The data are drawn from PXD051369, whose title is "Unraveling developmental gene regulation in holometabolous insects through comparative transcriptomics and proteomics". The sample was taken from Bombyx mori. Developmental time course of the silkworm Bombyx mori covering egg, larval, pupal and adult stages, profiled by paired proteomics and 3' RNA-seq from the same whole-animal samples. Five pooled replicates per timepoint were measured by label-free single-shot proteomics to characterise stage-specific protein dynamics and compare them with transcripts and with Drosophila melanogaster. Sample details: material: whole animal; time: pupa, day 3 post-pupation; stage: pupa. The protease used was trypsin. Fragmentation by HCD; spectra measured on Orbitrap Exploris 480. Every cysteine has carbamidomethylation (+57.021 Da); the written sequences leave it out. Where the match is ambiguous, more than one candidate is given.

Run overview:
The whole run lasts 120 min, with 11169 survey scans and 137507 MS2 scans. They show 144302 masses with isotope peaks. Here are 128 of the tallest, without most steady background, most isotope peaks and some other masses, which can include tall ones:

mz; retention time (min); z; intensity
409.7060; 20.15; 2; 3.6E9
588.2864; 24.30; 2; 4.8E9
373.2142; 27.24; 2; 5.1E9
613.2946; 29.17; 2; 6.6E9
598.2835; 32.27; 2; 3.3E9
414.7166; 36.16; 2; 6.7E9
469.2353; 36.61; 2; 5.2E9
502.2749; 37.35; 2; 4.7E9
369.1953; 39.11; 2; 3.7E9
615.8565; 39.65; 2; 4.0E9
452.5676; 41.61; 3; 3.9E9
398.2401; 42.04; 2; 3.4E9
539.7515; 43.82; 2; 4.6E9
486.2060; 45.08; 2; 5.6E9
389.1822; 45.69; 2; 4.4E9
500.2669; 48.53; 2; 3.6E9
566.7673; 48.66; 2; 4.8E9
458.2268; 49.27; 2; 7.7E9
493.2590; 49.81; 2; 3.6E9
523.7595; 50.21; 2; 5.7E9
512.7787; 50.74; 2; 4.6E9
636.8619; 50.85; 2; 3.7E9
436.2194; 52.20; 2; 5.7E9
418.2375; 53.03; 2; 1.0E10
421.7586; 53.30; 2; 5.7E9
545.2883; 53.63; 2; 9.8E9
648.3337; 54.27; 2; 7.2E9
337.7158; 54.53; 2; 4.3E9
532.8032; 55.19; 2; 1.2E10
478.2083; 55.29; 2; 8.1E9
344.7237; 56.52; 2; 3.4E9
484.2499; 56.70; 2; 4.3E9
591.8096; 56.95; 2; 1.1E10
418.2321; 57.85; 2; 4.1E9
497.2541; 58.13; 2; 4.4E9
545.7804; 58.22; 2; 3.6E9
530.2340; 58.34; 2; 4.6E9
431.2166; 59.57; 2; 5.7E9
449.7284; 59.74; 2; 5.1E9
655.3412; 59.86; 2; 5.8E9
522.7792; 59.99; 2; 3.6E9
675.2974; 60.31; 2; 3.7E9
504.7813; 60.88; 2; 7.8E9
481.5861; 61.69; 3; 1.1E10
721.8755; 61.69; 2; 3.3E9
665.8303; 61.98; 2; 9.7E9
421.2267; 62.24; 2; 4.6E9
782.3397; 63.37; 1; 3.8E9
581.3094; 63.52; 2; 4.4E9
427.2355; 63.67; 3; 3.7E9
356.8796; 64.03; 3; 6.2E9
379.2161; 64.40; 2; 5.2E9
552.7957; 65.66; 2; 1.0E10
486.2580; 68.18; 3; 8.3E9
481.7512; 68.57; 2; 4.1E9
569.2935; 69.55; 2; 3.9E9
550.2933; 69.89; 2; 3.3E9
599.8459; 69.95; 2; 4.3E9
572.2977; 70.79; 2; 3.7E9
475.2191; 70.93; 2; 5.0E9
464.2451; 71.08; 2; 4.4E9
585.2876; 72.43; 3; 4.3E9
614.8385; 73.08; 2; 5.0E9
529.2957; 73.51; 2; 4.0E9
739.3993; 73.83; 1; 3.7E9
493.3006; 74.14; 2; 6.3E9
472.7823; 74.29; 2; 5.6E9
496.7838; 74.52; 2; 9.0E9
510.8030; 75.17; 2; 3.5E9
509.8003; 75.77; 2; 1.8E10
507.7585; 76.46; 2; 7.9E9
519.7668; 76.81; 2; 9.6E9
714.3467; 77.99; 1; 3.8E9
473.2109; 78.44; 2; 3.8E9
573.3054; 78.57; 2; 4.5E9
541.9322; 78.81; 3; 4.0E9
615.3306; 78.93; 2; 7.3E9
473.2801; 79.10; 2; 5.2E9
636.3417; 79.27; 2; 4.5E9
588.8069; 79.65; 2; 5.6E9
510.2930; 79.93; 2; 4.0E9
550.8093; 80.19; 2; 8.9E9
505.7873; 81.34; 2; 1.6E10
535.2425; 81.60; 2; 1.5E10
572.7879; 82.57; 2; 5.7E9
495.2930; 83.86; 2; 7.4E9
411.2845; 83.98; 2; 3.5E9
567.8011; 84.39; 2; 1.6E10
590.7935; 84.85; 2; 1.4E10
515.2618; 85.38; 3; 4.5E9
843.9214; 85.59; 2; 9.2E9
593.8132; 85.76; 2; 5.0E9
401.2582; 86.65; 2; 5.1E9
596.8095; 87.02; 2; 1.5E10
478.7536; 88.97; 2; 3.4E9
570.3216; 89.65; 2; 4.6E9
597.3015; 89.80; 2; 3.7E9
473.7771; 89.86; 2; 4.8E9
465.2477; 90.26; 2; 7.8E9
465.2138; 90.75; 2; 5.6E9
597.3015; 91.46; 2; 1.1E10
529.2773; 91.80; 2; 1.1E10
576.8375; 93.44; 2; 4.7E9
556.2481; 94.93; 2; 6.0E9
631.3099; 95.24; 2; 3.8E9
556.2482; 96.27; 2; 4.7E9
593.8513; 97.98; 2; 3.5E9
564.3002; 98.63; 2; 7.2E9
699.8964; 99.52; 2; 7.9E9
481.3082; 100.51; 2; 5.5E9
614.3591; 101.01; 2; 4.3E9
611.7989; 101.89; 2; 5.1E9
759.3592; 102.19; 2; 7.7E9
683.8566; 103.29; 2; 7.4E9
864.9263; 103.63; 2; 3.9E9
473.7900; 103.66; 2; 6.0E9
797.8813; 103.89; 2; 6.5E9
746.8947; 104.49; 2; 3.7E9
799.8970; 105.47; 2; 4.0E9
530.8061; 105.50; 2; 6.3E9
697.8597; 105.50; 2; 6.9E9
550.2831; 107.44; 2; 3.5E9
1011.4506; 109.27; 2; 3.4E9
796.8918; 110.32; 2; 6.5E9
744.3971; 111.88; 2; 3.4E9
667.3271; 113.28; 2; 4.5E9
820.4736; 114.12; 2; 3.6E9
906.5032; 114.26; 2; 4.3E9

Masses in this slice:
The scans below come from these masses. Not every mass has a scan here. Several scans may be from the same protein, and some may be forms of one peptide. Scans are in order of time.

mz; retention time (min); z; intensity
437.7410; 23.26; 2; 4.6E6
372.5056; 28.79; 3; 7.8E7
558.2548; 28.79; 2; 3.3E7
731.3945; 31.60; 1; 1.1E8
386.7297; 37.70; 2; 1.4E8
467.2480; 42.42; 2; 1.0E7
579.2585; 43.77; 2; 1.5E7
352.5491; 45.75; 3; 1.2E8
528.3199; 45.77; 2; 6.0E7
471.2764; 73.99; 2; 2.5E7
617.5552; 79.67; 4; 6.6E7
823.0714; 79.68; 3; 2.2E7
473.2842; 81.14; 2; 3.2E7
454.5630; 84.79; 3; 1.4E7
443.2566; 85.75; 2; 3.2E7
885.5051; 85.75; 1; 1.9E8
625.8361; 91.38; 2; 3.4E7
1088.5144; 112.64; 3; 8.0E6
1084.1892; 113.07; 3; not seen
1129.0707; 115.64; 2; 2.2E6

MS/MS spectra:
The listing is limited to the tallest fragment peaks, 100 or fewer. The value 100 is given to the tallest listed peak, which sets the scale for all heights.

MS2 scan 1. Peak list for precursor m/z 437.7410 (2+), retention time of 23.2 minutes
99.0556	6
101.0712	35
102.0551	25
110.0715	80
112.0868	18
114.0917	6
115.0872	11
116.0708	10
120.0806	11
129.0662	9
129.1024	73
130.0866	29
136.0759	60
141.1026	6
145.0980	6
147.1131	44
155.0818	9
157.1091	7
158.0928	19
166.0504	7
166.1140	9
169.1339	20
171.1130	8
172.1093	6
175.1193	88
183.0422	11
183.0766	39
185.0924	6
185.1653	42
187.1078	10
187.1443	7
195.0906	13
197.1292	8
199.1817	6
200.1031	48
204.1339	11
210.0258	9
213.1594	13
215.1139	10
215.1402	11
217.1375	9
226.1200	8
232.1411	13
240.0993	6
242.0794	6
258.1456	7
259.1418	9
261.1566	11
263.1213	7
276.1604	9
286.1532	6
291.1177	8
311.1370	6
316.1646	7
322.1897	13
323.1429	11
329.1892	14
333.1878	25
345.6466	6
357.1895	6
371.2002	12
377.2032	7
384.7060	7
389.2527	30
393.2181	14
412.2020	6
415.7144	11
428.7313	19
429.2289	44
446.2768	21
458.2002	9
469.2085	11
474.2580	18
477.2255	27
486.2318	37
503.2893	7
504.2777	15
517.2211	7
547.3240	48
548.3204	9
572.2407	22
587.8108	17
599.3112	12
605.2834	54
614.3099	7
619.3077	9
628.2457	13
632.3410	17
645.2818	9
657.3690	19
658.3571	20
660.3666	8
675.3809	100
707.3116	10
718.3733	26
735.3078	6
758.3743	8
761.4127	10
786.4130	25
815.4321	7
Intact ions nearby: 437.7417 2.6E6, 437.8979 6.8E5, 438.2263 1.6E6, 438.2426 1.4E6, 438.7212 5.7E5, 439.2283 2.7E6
Annotation: 175.1193 -> y1, 389.2527 -> y3, 504.2777 -> y4, 619.3077 -> y5, 718.3733 -> y6, 371.2002 -> b3, 486.2318 -> b4, 599.3112 -> b5, 157.1091 -> y1-H2O, 158.0928 -> y1-NH3, 259.1418 -> y2-NH3, 469.2085 -> b4-NH3, 428.7313 -> prec-H2O(2+), 429.2289 -> prec-NH3(2+), 112.0868 -> imm R-NH3
Sequence: RVDDITR
Assignment confidence: 90%
Other contenders: AQQTLTGR (5%)

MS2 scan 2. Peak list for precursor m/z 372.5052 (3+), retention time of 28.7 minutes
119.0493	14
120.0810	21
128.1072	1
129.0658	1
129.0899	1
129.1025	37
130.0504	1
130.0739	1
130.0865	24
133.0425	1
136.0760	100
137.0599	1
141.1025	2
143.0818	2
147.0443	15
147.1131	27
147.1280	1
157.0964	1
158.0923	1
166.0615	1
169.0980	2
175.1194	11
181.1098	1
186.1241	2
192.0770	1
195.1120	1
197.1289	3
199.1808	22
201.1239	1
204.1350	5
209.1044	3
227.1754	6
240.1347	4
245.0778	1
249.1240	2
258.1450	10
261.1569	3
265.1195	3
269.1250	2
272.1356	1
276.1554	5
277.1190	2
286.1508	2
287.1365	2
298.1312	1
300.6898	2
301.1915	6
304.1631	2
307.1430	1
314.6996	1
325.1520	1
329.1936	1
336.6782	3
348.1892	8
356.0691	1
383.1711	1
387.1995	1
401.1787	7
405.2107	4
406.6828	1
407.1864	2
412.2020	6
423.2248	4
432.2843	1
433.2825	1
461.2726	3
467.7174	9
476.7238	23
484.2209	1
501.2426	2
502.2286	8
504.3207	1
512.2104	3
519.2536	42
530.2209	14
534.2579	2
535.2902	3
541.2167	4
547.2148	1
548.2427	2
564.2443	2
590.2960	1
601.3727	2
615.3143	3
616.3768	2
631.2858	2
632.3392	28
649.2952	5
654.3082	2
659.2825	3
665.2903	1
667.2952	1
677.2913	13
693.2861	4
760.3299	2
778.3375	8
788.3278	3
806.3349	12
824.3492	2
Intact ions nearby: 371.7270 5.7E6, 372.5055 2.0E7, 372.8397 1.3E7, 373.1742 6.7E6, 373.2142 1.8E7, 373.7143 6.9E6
Annotation: 147.1131 -> y1, 276.1554 -> y2, 423.2248 -> y3, 667.2952 -> y5, 412.2020 -> y6(2+), 476.7238 -> y7(2+), 564.2443 -> b4, 693.2861 -> b5, 129.1025 -> y1-H2O, 130.0865 -> y1-NH3, 258.1450 -> y2-H2O, 405.2107 -> y3-H2O, 534.2579 -> y4-H2O, 467.7174 -> y7-H2O(2+), 547.2148 -> b4-NH3, 265.1195 -> a2, 665.2903 -> a5, 245.0778 -> internal DE, 249.1240 -> internal EF-CO, 272.1356 -> internal RD, 277.1190 -> internal EF, 286.1508 -> internal ER, 383.1711 -> internal ERD-H2O, 401.1787 -> internal ERD, 530.2209 -> internal ERDE, 120.0810 -> imm F, 136.0760 -> imm Y
Sequence: YERDEFEK
Assignment confidence: 99%
Other contenders: -

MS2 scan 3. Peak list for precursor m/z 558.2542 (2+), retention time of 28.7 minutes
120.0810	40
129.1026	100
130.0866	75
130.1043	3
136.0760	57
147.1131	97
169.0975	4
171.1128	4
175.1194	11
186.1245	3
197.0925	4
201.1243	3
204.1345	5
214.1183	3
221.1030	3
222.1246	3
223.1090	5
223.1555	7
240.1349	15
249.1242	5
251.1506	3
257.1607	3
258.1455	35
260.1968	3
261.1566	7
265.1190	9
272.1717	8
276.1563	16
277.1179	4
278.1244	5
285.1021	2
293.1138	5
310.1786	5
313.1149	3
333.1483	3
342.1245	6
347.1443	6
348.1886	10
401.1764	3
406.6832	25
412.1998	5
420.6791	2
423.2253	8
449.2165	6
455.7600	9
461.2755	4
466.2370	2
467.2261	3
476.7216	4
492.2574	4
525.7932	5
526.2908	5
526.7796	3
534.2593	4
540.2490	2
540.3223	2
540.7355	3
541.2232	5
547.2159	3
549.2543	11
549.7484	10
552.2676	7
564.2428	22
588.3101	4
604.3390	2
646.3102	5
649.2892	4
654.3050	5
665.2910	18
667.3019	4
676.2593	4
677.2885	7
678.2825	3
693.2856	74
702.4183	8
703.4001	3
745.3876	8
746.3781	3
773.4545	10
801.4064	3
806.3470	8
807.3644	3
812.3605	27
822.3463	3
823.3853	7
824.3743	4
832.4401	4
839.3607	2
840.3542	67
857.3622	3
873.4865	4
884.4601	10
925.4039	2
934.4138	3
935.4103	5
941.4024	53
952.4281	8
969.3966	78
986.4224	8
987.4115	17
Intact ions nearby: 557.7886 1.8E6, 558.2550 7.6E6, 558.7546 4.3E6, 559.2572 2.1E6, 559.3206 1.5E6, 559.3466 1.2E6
The same neutral mass as scan 2, in a different charge state and at about the same time. The peaks in common include scan 2's b4, b5, y1, y2, y3, y6(2+) and y7(2+).
Annotation: 147.1131 -> y1, 276.1563 -> y2, 423.2253 -> y3, 552.2676 -> y4, 412.1998 -> y6(2+), 476.7216 -> y7(2+), 293.1138 -> b2, 449.2165 -> b3, 564.2428 -> b4, 693.2856 -> b5, 347.1443 -> b5(2+), 840.3542 -> b6, 420.6791 -> b6(2+), 969.3966 -> b7, 129.1026 -> y1-H2O, 130.0866 -> y1-NH3, 258.1455 -> y2-H2O, 534.2593 -> y4-H2O, 649.2892 -> y5-H2O, 935.4103 -> y7-NH3, 547.2159 -> b4-NH3, 676.2593 -> b5-NH3, 822.3463 -> b6-H2O, 265.1190 -> a2, 665.2910 -> a5, 812.3605 -> a6, 941.4024 -> a7, 549.2543 -> prec-H2O(2+), 249.1242 -> internal EF-CO, 277.1179 -> internal EF, 401.1764 -> internal ERD, 120.0810 -> imm F, 136.0760 -> imm Y, 130.1043 -> y1-H2O+i
Sequence: YERDEFEK
Assignment confidence: 99%
Other contenders: -
Probably co-isolated: M(ox)GHAGAIISGGK [z=2] - 204.1345 -> y2, 261.1566 -> y3, 342.1245 -> b3, 348.1886 -> y4, 461.2755 -> y5, 541.2232 -> b6, 654.3050 -> b7, 702.4183 -> y8, 773.4545 -> y9

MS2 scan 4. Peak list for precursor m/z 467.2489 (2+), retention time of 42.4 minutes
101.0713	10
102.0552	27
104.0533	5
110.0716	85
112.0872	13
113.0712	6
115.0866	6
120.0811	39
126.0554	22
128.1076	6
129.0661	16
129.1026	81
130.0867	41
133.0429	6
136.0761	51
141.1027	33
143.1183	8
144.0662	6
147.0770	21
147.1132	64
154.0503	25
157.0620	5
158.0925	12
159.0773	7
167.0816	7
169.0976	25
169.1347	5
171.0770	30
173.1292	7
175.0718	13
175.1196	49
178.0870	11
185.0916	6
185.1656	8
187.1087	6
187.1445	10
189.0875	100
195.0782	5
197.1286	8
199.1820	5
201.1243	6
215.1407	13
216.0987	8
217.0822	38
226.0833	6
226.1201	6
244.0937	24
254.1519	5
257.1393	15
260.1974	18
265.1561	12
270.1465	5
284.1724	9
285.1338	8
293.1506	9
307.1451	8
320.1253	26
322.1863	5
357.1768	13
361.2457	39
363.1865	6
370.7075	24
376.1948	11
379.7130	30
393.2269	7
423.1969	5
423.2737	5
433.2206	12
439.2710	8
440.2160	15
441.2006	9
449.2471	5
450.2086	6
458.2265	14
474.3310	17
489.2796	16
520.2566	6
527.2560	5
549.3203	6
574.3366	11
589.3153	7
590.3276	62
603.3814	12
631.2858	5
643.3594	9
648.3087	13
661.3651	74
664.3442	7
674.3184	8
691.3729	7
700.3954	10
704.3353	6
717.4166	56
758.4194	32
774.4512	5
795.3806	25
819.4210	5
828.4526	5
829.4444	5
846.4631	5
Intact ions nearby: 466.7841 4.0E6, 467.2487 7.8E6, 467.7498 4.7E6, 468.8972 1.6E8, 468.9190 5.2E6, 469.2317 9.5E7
Annotation: 147.1132 -> y1, 260.1974 -> y2, 361.2457 -> y3, 474.3310 -> y4, 717.4166 -> y6, 846.4631 -> y7, 217.0822 -> b2, 129.1026 -> y1-H2O, 130.0867 -> y1-NH3, 700.3954 -> y6-NH3, 828.4526 -> y7-H2O, 189.0875 -> a2, 357.1768 -> internal NEI, 458.2265 -> internal NEIT, 102.0552 -> imm E
Sequence: SENEITLK
Assignment confidence: 99%
Other contenders: -

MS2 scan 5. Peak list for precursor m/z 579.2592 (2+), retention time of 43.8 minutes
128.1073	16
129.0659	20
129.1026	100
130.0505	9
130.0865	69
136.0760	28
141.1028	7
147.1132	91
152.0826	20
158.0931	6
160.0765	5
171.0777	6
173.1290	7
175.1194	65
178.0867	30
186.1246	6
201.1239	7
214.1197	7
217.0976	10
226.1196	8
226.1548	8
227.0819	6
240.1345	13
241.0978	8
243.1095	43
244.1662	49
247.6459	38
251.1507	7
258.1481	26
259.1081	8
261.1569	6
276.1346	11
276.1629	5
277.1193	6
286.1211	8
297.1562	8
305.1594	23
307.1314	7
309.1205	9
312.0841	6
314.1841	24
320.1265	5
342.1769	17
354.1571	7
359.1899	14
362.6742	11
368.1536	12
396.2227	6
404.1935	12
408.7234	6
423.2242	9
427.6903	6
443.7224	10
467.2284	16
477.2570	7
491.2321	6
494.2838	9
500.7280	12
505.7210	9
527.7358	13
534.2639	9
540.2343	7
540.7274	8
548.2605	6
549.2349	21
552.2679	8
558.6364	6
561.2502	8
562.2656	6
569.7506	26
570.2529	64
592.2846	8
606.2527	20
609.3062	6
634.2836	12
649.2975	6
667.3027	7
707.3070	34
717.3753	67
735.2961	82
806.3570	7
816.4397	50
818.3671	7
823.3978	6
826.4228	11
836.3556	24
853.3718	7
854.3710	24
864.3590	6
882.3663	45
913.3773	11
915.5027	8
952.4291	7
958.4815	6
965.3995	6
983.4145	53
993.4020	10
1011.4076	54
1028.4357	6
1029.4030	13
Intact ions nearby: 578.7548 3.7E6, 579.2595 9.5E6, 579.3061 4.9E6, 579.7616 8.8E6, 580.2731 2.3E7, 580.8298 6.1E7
Compared with scan 3, the neutral mass is about 42.01 Da heavier. Shared peaks include scan 3's y1, y3 and y4. Moved by the same mass, divided by the ion's charge: scan 3's b4 to 606.2527, b5 to 735.2961, b5(2+) to 368.1536, b6 to 882.3663, b7 to 1011.4076.
Annotation: 147.1132 -> y1, 423.2242 -> y3, 552.2679 -> y4, 823.3978 -> y6, 606.2527 -> b4, 735.2961 -> b5, 368.1536 -> b5(2+), 882.3663 -> b6, 1011.4076 -> b7, 129.1026 -> y1-H2O, 130.0865 -> y1-NH3, 258.1481 -> y2-H2O, 864.3590 -> b6-H2O, 993.4020 -> b7-H2O, 178.0867 -> a1, 307.1314 -> a2, 854.3710 -> a6, 983.4145 -> a7, 570.2529 -> prec-H2O(2+), 136.0760 -> imm Y
Sequence: (ac)-YERDEFEK
Assignment confidence: 85%
Other contenders: -

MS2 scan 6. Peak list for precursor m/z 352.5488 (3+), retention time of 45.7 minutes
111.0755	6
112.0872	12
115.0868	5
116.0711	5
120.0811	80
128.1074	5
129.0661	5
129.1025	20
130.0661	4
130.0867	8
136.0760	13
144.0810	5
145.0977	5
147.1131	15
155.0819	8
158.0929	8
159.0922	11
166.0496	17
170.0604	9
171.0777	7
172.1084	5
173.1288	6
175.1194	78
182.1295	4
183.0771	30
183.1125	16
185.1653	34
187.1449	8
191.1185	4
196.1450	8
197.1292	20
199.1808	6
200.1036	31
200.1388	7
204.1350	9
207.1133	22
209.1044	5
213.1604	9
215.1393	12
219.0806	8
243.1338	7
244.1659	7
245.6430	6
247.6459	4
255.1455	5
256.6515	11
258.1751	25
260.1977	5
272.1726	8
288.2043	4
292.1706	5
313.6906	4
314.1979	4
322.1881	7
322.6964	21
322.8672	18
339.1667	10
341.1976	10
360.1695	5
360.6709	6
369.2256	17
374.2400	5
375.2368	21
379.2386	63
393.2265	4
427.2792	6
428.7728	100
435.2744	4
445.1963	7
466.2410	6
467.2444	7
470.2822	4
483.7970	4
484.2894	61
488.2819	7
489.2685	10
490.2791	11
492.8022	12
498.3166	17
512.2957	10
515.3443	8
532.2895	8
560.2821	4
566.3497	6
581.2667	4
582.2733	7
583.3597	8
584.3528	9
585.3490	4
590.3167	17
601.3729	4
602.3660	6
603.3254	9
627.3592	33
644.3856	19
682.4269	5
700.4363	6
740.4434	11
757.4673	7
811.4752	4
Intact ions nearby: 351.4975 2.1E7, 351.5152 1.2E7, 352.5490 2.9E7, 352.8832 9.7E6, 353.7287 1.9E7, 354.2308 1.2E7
Annotation: 175.1194 -> y1, 515.3443 -> y4, 258.1751 -> y4(2+), 644.3856 -> y5, 322.6964 -> y5(2+), 757.4673 -> y6, 379.2386 -> y6(2+), 428.7728 -> y7(2+), 492.8022 -> y8(2+), 200.1036 -> b2, 158.0929 -> y1-NH3, 314.1979 -> y2-NH3, 427.2792 -> y3-NH3, 498.3166 -> y4-NH3, 627.3592 -> y5-NH3, 313.6906 -> y5-H2O(2+), 740.4434 -> y6-NH3, 483.7970 -> y8-H2O(2+), 484.2894 -> y8-NH3(2+), 183.0771 -> b2-NH3, 172.1084 -> a2, 185.1653 -> internal VI-CO, 213.1604 -> internal VI, 215.1393 -> internal IE-CO, 243.1338 -> internal IE, 112.0872 -> imm R-NH3
Sequence: AQVIEALRR
Assignment confidence: 99%
Other contenders: -

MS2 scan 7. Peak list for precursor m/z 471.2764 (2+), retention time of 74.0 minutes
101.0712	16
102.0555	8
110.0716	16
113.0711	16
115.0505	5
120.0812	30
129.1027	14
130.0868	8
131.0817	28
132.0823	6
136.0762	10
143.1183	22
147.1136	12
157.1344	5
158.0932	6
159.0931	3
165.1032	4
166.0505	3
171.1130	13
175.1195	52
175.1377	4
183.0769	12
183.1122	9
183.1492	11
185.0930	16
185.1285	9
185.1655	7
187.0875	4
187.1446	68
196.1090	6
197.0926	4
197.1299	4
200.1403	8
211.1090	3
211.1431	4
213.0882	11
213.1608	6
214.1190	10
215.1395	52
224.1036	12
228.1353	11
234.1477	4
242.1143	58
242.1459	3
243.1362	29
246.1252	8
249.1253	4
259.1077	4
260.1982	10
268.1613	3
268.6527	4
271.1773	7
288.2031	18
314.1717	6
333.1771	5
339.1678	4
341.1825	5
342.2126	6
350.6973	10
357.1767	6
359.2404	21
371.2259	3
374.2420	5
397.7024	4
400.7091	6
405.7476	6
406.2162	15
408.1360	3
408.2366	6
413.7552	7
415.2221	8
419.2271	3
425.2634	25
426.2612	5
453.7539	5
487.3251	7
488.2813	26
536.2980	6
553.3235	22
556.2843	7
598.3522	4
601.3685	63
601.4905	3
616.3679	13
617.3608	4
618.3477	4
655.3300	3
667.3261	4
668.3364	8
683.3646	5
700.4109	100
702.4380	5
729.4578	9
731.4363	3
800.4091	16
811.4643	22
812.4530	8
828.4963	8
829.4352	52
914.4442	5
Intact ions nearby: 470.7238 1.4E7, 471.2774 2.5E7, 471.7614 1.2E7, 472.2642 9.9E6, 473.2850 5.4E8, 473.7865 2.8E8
Annotation: 175.1195 -> y1, 288.2031 -> y2, 359.2404 -> y3, 488.2813 -> y4, 601.3685 -> y5, 828.4963 -> y7, 242.1143 -> b2, 341.1825 -> b3, 158.0932 -> y1-NH3, 271.1773 -> y2-NH3, 342.2126 -> y3-NH3, 811.4643 -> y7-NH3, 405.7476 -> y7-H2O(2+), 224.1036 -> b2-H2O, 214.1190 -> a2, 314.1717 -> internal IEA, 101.0712 -> imm Q, 102.0555 -> imm E
Sequence: (ac)-AQVIEALR
Assignment confidence: 90%
Other contenders: -

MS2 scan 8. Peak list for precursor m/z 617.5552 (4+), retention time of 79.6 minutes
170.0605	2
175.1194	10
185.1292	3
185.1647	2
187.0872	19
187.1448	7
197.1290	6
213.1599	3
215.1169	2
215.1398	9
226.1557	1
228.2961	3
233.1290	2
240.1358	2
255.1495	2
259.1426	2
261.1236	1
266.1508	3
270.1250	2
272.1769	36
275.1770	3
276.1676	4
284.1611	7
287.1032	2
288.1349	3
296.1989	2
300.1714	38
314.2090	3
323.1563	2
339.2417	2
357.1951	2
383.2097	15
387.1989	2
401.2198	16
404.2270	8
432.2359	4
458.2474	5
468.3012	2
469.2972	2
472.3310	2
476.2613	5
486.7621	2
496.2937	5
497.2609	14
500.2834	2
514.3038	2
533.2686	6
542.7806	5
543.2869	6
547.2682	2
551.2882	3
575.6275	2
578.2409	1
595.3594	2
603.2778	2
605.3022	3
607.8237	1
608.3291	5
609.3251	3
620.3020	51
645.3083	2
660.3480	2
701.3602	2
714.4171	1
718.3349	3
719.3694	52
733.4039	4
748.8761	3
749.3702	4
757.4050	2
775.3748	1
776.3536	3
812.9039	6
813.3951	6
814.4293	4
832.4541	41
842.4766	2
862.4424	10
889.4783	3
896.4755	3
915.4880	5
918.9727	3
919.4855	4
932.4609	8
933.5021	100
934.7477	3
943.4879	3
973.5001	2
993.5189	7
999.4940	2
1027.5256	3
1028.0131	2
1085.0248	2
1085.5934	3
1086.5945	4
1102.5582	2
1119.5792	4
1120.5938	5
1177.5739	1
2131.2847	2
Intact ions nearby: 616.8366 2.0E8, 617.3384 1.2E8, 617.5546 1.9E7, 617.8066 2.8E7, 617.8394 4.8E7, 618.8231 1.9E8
Annotation: 175.1194 -> y1, 432.2359 -> y3, 547.2682 -> y4, 660.3480 -> y5, 757.4050 -> y6, 814.4293 -> y7, 1177.5739 -> y10, 748.8761 -> y12(2+), 812.9039 -> y13(2+), 862.4424 -> y14(2+), 918.9727 -> y15(2+), 1085.0248 -> y18(2+), 185.1292 -> b2
Sequence: LANDGCIVQYRPEHGPLDAWR
Assignment confidence: 90%
Other contenders: -

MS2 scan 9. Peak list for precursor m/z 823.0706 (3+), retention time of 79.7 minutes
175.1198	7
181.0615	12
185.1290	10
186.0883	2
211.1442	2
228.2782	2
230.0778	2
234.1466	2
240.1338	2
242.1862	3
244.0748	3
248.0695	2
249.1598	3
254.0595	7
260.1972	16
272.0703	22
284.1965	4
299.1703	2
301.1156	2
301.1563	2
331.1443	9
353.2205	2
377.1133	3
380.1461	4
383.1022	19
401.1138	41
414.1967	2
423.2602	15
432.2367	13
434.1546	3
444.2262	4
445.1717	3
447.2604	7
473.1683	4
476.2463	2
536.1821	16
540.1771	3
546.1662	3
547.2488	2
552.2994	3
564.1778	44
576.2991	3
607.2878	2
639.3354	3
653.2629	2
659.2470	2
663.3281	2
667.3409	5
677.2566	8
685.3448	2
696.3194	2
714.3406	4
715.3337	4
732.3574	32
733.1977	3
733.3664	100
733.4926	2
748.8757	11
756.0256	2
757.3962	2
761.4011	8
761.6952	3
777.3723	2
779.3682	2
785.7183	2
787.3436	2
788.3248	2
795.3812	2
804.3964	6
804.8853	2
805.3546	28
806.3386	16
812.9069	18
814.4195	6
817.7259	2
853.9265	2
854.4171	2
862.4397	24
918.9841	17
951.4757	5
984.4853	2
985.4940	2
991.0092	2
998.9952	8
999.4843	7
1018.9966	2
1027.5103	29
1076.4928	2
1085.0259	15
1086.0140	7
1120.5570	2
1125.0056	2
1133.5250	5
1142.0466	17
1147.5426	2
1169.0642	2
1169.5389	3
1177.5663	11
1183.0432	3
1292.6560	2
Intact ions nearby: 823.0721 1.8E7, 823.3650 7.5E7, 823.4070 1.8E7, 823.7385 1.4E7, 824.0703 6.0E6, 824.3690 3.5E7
Same neutral mass as scan 8, in a different charge state and at about the same time. Shared peaks include that scan's y6, y7, y10, y12(2+), y13(2+), y14(2+), y15(2+) and y18(2+).
Annotation: 175.1198 -> y1, 432.2367 -> y3, 757.3962 -> y6, 814.4195 -> y7, 951.4757 -> y8, 476.2463 -> y8(2+), 1177.5663 -> y10, 667.3409 -> y11(2+), 748.8757 -> y12(2+), 812.9069 -> y13(2+), 862.4397 -> y14(2+), 918.9841 -> y15(2+), 998.9952 -> y16(2+), 1027.5103 -> y17(2+), 1085.0259 -> y18(2+), 1142.0466 -> y19(2+), 761.6952 -> y19(3+), 185.1290 -> b2, 299.1703 -> b3, 414.1967 -> b4, 804.3964 -> y13-NH3(2+), 853.9265 -> y14-NH3(2+), 1018.9966 -> y17-NH3(2+), 1076.4928 -> y18-NH3(2+), 1133.5250 -> y19-NH3(2+), 1169.0642 -> y20-NH3(2+), 685.3448 -> b12-H2O(2+), 301.1156 -> internal AND, 331.1443 -> internal GCI
Sequence: LANDGCIVQYRPEHGPLDAWR
Assignment confidence: 99%
Other contenders: -

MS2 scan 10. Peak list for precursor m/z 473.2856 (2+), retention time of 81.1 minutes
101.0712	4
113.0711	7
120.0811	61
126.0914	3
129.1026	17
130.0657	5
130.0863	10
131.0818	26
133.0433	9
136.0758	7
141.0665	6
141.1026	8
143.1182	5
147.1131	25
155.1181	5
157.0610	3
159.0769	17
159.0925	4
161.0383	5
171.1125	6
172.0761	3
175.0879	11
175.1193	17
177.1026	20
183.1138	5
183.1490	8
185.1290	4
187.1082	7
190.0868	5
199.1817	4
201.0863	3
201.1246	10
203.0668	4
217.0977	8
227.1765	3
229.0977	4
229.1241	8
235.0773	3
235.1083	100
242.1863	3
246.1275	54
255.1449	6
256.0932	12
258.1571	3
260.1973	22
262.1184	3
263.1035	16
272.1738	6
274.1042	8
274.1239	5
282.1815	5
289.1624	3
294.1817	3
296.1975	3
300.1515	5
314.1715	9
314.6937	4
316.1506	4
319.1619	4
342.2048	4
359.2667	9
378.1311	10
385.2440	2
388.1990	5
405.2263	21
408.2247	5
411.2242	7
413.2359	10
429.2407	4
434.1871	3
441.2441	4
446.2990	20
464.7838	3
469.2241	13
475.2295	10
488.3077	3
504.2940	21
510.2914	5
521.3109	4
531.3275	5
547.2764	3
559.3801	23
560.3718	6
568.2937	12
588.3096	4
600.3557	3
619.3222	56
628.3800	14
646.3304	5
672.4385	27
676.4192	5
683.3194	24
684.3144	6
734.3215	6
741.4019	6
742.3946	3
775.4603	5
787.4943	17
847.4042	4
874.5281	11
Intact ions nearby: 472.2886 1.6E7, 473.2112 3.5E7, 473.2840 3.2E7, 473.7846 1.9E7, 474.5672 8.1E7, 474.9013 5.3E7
Annotation: 147.1131 -> y1, 260.1973 -> y2, 359.2667 -> y3, 446.2990 -> y4, 559.3801 -> y5, 787.4943 -> y7, 874.5281 -> y8, 159.0769 -> b2, 274.1042 -> b3, 129.1026 -> y1-H2O, 130.0863 -> y1-NH3, 242.1863 -> y2-H2O, 385.2440 -> y7-H2O(2+), 141.0665 -> b2-H2O, 256.0932 -> b3-H2O, 131.0818 -> a2, 316.1506 -> internal SDL, 342.2048 -> internal DLI
Sequence: ASDLISVLK
Assignment confidence: 99%
Other contenders: -
Probably co-isolated: DFDVFM(ox)R [z=2] - 175.1193 -> y1, 263.1035 -> b2, 378.1311 -> b3, 469.2241 -> y3, 568.2937 -> y4, 683.3194 -> y5

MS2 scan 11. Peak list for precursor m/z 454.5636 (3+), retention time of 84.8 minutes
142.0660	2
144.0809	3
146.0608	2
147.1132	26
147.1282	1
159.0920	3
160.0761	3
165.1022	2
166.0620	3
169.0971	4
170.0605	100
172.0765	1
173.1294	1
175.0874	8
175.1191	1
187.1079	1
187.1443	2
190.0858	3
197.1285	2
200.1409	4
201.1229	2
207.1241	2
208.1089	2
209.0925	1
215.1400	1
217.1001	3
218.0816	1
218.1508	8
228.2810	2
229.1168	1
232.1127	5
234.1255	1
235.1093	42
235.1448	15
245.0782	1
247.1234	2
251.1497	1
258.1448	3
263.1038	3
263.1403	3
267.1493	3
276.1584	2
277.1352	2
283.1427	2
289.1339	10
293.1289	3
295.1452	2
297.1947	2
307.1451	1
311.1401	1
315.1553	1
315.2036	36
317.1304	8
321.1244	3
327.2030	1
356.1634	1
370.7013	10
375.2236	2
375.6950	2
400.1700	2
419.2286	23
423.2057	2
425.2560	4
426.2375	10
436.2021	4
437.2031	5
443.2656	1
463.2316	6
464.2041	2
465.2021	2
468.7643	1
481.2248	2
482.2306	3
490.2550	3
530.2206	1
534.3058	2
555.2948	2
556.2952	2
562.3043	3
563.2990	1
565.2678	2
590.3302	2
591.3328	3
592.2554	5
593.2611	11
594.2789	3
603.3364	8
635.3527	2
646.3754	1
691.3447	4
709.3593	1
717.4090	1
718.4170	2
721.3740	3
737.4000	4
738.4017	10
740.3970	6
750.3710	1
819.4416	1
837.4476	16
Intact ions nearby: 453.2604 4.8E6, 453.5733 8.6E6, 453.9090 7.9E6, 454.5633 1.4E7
Annotation: 147.1132 -> y1, 276.1584 -> y2, 375.2236 -> y3, 490.2550 -> y4, 603.3364 -> y5, 740.3970 -> y6, 370.7013 -> y6(2+), 837.4476 -> y7, 419.2286 -> y7(2+), 468.7643 -> y8(2+), 263.1038 -> b2, 258.1448 -> y2-H2O, 819.4416 -> y7-H2O, 235.1093 -> a2, 463.2316 -> internal PHLD, 562.3043 -> internal PHLDV, 691.3447 -> internal PHLDVE
Sequence: DFYVPHLDVEK
Assignment confidence: 99%
Other contenders: -

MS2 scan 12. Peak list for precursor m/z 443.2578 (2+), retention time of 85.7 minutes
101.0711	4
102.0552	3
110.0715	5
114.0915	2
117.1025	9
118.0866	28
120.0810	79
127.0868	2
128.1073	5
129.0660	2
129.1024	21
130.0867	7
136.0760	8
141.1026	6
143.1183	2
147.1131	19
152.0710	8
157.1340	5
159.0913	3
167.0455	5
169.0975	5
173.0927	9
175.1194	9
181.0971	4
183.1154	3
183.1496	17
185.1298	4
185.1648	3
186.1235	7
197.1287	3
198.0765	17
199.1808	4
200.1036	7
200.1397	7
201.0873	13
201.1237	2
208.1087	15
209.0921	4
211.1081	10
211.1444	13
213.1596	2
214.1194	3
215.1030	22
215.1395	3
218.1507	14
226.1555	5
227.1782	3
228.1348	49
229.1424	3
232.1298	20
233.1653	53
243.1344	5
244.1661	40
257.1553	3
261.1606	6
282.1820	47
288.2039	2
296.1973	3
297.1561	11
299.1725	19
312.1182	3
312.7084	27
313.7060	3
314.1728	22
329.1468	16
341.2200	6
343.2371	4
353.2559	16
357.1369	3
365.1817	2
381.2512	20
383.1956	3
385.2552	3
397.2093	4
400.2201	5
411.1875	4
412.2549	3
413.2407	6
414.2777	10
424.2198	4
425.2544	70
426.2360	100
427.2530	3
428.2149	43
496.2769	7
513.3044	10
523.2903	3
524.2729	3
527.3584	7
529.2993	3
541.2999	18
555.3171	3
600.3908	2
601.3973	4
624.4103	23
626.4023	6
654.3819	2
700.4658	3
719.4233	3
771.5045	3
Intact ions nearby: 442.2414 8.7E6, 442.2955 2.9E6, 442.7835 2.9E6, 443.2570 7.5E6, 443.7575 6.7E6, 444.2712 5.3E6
Annotation: 118.0866 -> y1, 232.1298 -> y2, 228.1348 -> b2, 299.1725 -> b3, 428.2149 -> b4, 541.2999 -> b5, 654.3819 -> b6, 214.1194 -> y2-H2O, 215.1030 -> y2-NH3, 211.1081 -> b2-NH3, 411.1875 -> b4-NH3, 523.2903 -> b5-H2O, 524.2729 -> b5-NH3, 200.1397 -> a2, 400.2201 -> a4, 513.3044 -> a5, 101.0711 -> imm Q, 102.0552 -> imm E
Sequence: VQAEILNV
Assignment confidence: 90%
Other contenders: -

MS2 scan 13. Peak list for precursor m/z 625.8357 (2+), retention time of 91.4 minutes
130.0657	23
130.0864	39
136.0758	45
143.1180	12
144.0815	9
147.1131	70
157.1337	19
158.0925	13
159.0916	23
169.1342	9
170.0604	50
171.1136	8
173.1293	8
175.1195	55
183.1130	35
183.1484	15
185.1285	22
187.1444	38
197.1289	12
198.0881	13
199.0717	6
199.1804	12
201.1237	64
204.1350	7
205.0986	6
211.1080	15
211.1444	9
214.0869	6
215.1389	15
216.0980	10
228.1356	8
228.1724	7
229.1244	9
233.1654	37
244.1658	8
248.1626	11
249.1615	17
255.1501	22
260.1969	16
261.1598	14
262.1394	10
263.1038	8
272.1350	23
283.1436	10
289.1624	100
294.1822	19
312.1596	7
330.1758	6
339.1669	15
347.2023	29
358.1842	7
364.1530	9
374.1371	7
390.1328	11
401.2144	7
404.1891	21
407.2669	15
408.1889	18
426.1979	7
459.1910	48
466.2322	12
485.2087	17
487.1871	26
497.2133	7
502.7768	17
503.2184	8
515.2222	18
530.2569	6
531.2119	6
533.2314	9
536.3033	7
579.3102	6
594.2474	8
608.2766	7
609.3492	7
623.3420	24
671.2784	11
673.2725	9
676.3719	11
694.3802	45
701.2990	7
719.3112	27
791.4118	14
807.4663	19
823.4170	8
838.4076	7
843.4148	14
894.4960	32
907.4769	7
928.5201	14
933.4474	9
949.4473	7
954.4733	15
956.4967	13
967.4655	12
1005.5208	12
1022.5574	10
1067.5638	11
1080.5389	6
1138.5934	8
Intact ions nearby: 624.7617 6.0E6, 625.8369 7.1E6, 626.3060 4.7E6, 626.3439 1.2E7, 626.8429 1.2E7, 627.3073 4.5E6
Annotation: 147.1131 -> y1, 260.1969 -> y2, 407.2669 -> y3, 623.3420 -> y5, 694.3802 -> y6, 807.4663 -> y7, 894.4960 -> y8, 1022.5574 -> y9, 130.0864 -> y1-NH3, 676.3719 -> y6-H2O, 1005.5208 -> y9-NH3, 502.7768 -> y9-H2O(2+), 211.1080 -> b2-H2O, 339.1669 -> b3-H2O, 426.1979 -> b4-H2O, 201.1237 -> a2, 364.1530 -> internal SEF
Sequence: EVQSLASEFLK
Assignment confidence: 99%
Other contenders: -

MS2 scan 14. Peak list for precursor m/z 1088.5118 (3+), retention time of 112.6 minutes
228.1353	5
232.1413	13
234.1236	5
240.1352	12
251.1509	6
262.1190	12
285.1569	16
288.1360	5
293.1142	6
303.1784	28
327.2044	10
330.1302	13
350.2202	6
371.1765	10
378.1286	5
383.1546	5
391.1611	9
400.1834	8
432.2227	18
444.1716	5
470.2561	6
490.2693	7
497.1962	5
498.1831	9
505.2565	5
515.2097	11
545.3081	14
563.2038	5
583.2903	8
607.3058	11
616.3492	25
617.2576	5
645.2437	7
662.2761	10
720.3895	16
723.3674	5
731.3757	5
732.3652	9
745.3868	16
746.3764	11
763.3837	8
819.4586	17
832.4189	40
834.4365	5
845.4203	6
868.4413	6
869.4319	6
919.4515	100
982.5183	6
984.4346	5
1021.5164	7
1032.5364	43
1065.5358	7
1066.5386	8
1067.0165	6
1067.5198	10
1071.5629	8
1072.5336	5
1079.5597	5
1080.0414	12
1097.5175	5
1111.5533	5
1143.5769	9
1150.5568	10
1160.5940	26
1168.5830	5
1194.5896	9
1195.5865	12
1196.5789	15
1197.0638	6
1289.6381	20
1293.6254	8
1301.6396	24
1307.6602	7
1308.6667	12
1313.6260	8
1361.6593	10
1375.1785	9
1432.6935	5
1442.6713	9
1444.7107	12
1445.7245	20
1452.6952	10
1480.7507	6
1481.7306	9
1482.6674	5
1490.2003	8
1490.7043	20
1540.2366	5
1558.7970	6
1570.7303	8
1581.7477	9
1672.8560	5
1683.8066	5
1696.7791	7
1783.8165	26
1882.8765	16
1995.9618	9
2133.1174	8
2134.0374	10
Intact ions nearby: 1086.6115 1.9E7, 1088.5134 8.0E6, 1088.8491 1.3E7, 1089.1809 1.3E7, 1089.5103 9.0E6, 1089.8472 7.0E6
Annotation: 232.1413 -> y2, 303.1784 -> y3, 432.2227 -> y4, 545.3081 -> y5, 616.3492 -> y6, 745.3868 -> y7, 832.4189 -> y8, 919.4515 -> y9, 1032.5364 -> y10, 1160.5940 -> y11, 1289.6381 -> y12, 1452.6952 -> y13, 1581.7477 -> y14, 1696.7791 -> y15, 1783.8165 -> y16, 1882.8765 -> y17, 1995.9618 -> y18, 1067.0165 -> y19(2+), 1196.5789 -> y21(2+), 1301.6396 -> y23(2+), 1375.1785 -> y24(2+), 1432.6935 -> y25(2+), 1490.2003 -> y26(2+), 285.1569 -> b3, 400.1834 -> b4, 515.2097 -> b5, 662.2761 -> b6, 1480.7507 -> b13, 1143.5769 -> y11-NH3, 383.1546 -> b4-NH3, 497.1962 -> b5-H2O, 498.1831 -> b5-NH3, 732.3652 -> b13-NH3(2+), 251.1509 -> internal HL, 293.1142 -> internal EY, 330.1302 -> internal VDD, 350.2202 -> internal VHL, 371.1765 -> internal PLC, 378.1286 -> internal DDF, 444.1716 -> internal NVDD, 607.3058 -> internal PLCVH, 720.3895 -> internal PLCVHL, 1067.5198 -> y19(2+)+i, 1490.7043 -> y26(2+)+i
Sequence: ANVDDFPLCVHLVSDEYEQLSSEALEAGR
Assignment confidence: 99%
Other contenders: -

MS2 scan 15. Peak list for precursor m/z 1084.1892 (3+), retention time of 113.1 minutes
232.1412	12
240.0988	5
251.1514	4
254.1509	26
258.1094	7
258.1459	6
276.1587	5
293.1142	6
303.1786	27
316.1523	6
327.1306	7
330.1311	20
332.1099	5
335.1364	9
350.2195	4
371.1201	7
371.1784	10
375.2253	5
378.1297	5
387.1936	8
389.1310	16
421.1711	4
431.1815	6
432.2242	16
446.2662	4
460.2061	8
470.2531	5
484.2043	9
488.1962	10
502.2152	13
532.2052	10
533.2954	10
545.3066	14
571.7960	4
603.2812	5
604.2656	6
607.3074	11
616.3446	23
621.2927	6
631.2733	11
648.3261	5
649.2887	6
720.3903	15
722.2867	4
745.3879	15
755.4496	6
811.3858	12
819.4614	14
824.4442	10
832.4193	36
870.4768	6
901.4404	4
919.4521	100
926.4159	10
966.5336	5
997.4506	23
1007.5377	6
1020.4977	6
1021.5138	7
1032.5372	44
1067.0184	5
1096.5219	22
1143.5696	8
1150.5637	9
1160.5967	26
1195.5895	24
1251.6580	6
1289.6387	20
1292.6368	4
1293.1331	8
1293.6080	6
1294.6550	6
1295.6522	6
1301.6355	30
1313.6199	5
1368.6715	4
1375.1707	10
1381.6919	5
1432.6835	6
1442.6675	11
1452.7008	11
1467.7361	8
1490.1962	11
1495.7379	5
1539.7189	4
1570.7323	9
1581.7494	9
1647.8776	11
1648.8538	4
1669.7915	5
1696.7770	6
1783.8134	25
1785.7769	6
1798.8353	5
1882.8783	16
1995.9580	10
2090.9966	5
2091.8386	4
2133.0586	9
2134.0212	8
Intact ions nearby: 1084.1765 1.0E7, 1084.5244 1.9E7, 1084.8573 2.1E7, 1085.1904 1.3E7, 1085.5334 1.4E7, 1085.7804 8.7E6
Annotation: 232.1412 -> y2, 303.1786 -> y3, 432.2242 -> y4, 545.3066 -> y5, 616.3446 -> y6, 745.3879 -> y7, 832.4193 -> y8, 919.4521 -> y9, 1032.5372 -> y10, 1160.5967 -> y11, 1289.6387 -> y12, 1452.7008 -> y13, 1581.7494 -> y14, 1696.7770 -> y15, 1783.8134 -> y16, 1882.8783 -> y17, 1995.9580 -> y18, 1067.0184 -> y19(2+), 1301.6355 -> y23(2+), 1375.1707 -> y24(2+), 1432.6835 -> y25(2+), 1490.1962 -> y26(2+), 1539.7189 -> y27(2+), 387.1936 -> b4, 502.2152 -> b5, 649.2887 -> b6, 1368.6715 -> b12, 1467.7361 -> b13, 1669.7915 -> b15, 1798.8353 -> b16, 901.4404 -> y9-H2O, 1143.5696 -> y11-NH3, 571.7960 -> y11-H2O(2+), 1292.6368 -> y23-H2O(2+), 1293.1331 -> y23-NH3(2+), 254.1509 -> b3-H2O, 484.2043 -> b5-H2O, 631.2733 -> b6-H2O, 621.2927 -> a6, 240.0988 -> internal EQ-H2O, 251.1514 -> internal HL, 258.1094 -> internal EQ, 293.1142 -> internal EY, 316.1523 -> internal TVD, 330.1311 -> internal VDD, 332.1099 -> internal SDE, 350.2195 -> internal VHL, 371.1784 -> internal PLC, 378.1297 -> internal DDF, 421.1711 -> internal YEQ, 431.1815 -> internal TVDD, 607.3074 -> internal PLCVH, 720.3903 -> internal PLCVHL
Sequence: ATVDDFPLCVHLVSDEYEQLSSEALEAGR
Assignment confidence: 90%
Other contenders: -

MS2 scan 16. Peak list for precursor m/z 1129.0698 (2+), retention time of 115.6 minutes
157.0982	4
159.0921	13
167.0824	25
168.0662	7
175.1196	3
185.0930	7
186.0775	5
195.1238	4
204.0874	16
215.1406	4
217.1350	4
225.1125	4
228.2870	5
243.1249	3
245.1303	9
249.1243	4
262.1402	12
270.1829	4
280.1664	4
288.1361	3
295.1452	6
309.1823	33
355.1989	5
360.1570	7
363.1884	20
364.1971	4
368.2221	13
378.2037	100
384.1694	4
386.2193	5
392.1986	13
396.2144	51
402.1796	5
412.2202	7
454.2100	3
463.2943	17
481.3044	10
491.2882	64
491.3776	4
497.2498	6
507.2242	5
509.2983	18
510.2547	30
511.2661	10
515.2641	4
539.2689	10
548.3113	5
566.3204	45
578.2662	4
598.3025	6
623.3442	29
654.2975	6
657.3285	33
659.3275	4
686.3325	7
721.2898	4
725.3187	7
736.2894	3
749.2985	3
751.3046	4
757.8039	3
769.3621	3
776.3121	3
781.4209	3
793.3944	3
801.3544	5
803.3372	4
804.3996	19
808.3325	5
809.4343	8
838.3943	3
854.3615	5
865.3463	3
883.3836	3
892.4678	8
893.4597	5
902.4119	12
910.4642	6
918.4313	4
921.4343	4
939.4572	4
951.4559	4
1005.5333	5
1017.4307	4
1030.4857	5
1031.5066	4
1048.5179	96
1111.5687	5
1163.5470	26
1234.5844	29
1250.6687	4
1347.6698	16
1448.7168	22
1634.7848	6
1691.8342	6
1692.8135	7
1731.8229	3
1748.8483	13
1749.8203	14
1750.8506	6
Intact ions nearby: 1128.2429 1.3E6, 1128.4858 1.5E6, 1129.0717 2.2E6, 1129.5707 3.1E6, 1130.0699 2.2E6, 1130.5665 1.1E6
Annotation: no assignments
Sequence: no confident match

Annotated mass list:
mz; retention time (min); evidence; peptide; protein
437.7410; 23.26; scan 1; RVDDITR; RNA helicase (A0A8R2RAI6)
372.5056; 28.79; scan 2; YERDEFEK; RpL10
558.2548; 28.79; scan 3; YERDEFEK; RpL10
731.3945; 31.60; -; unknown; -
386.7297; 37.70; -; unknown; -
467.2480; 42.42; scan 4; SENEITLK; RNA helicase (A0A8R2RAI6)
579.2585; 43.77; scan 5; (ac)-YERDEFEK; RpL10
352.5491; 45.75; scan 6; AQVIEALRR; RpL10
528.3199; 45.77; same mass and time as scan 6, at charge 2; AQVIEALRR; RpL10
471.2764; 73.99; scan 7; (ac)-AQVIEALR; RpL10
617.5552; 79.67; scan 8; LANDGCIVQYRPEHGPLDAWR; RpL10
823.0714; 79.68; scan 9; LANDGCIVQYRPEHGPLDAWR; RpL10
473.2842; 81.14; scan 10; ASDLISVLK; RNA helicase (A0A8R2RAI6)
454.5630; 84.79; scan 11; DFYVPHLDVEK; RNA helicase (A0A8R2RAI6)
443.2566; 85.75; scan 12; VQAEILNV; RpL10
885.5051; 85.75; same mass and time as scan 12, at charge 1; VQAEILNV; RpL10
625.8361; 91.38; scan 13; EVQSLASEFLK; RNA helicase (A0A8R2RAI6)
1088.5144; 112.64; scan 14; ANVDDFPLCVHLVSDEYEQLSSEALEAGR; a variant or close relative of RpL10
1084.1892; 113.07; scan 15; ATVDDFPLCVHLVSDEYEQLSSEALEAGR; RpL10
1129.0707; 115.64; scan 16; unknown; -

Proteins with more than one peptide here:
- Scans 1, 4, 10, 11 and 13: 5 peptides of RNA helicase (A0A8R2RAI6). These scans cover residues 71-81, 92-99, 299-309, 367-373 and 467-475 of its 989 residues.
- Scans 2, 3, 5, 6, 7, 8, 9, 12, 14 and 15: 7 peptides of Large ribosomal subunit protein uL16 (RpL10, Q5UAT0) or of its close relatives.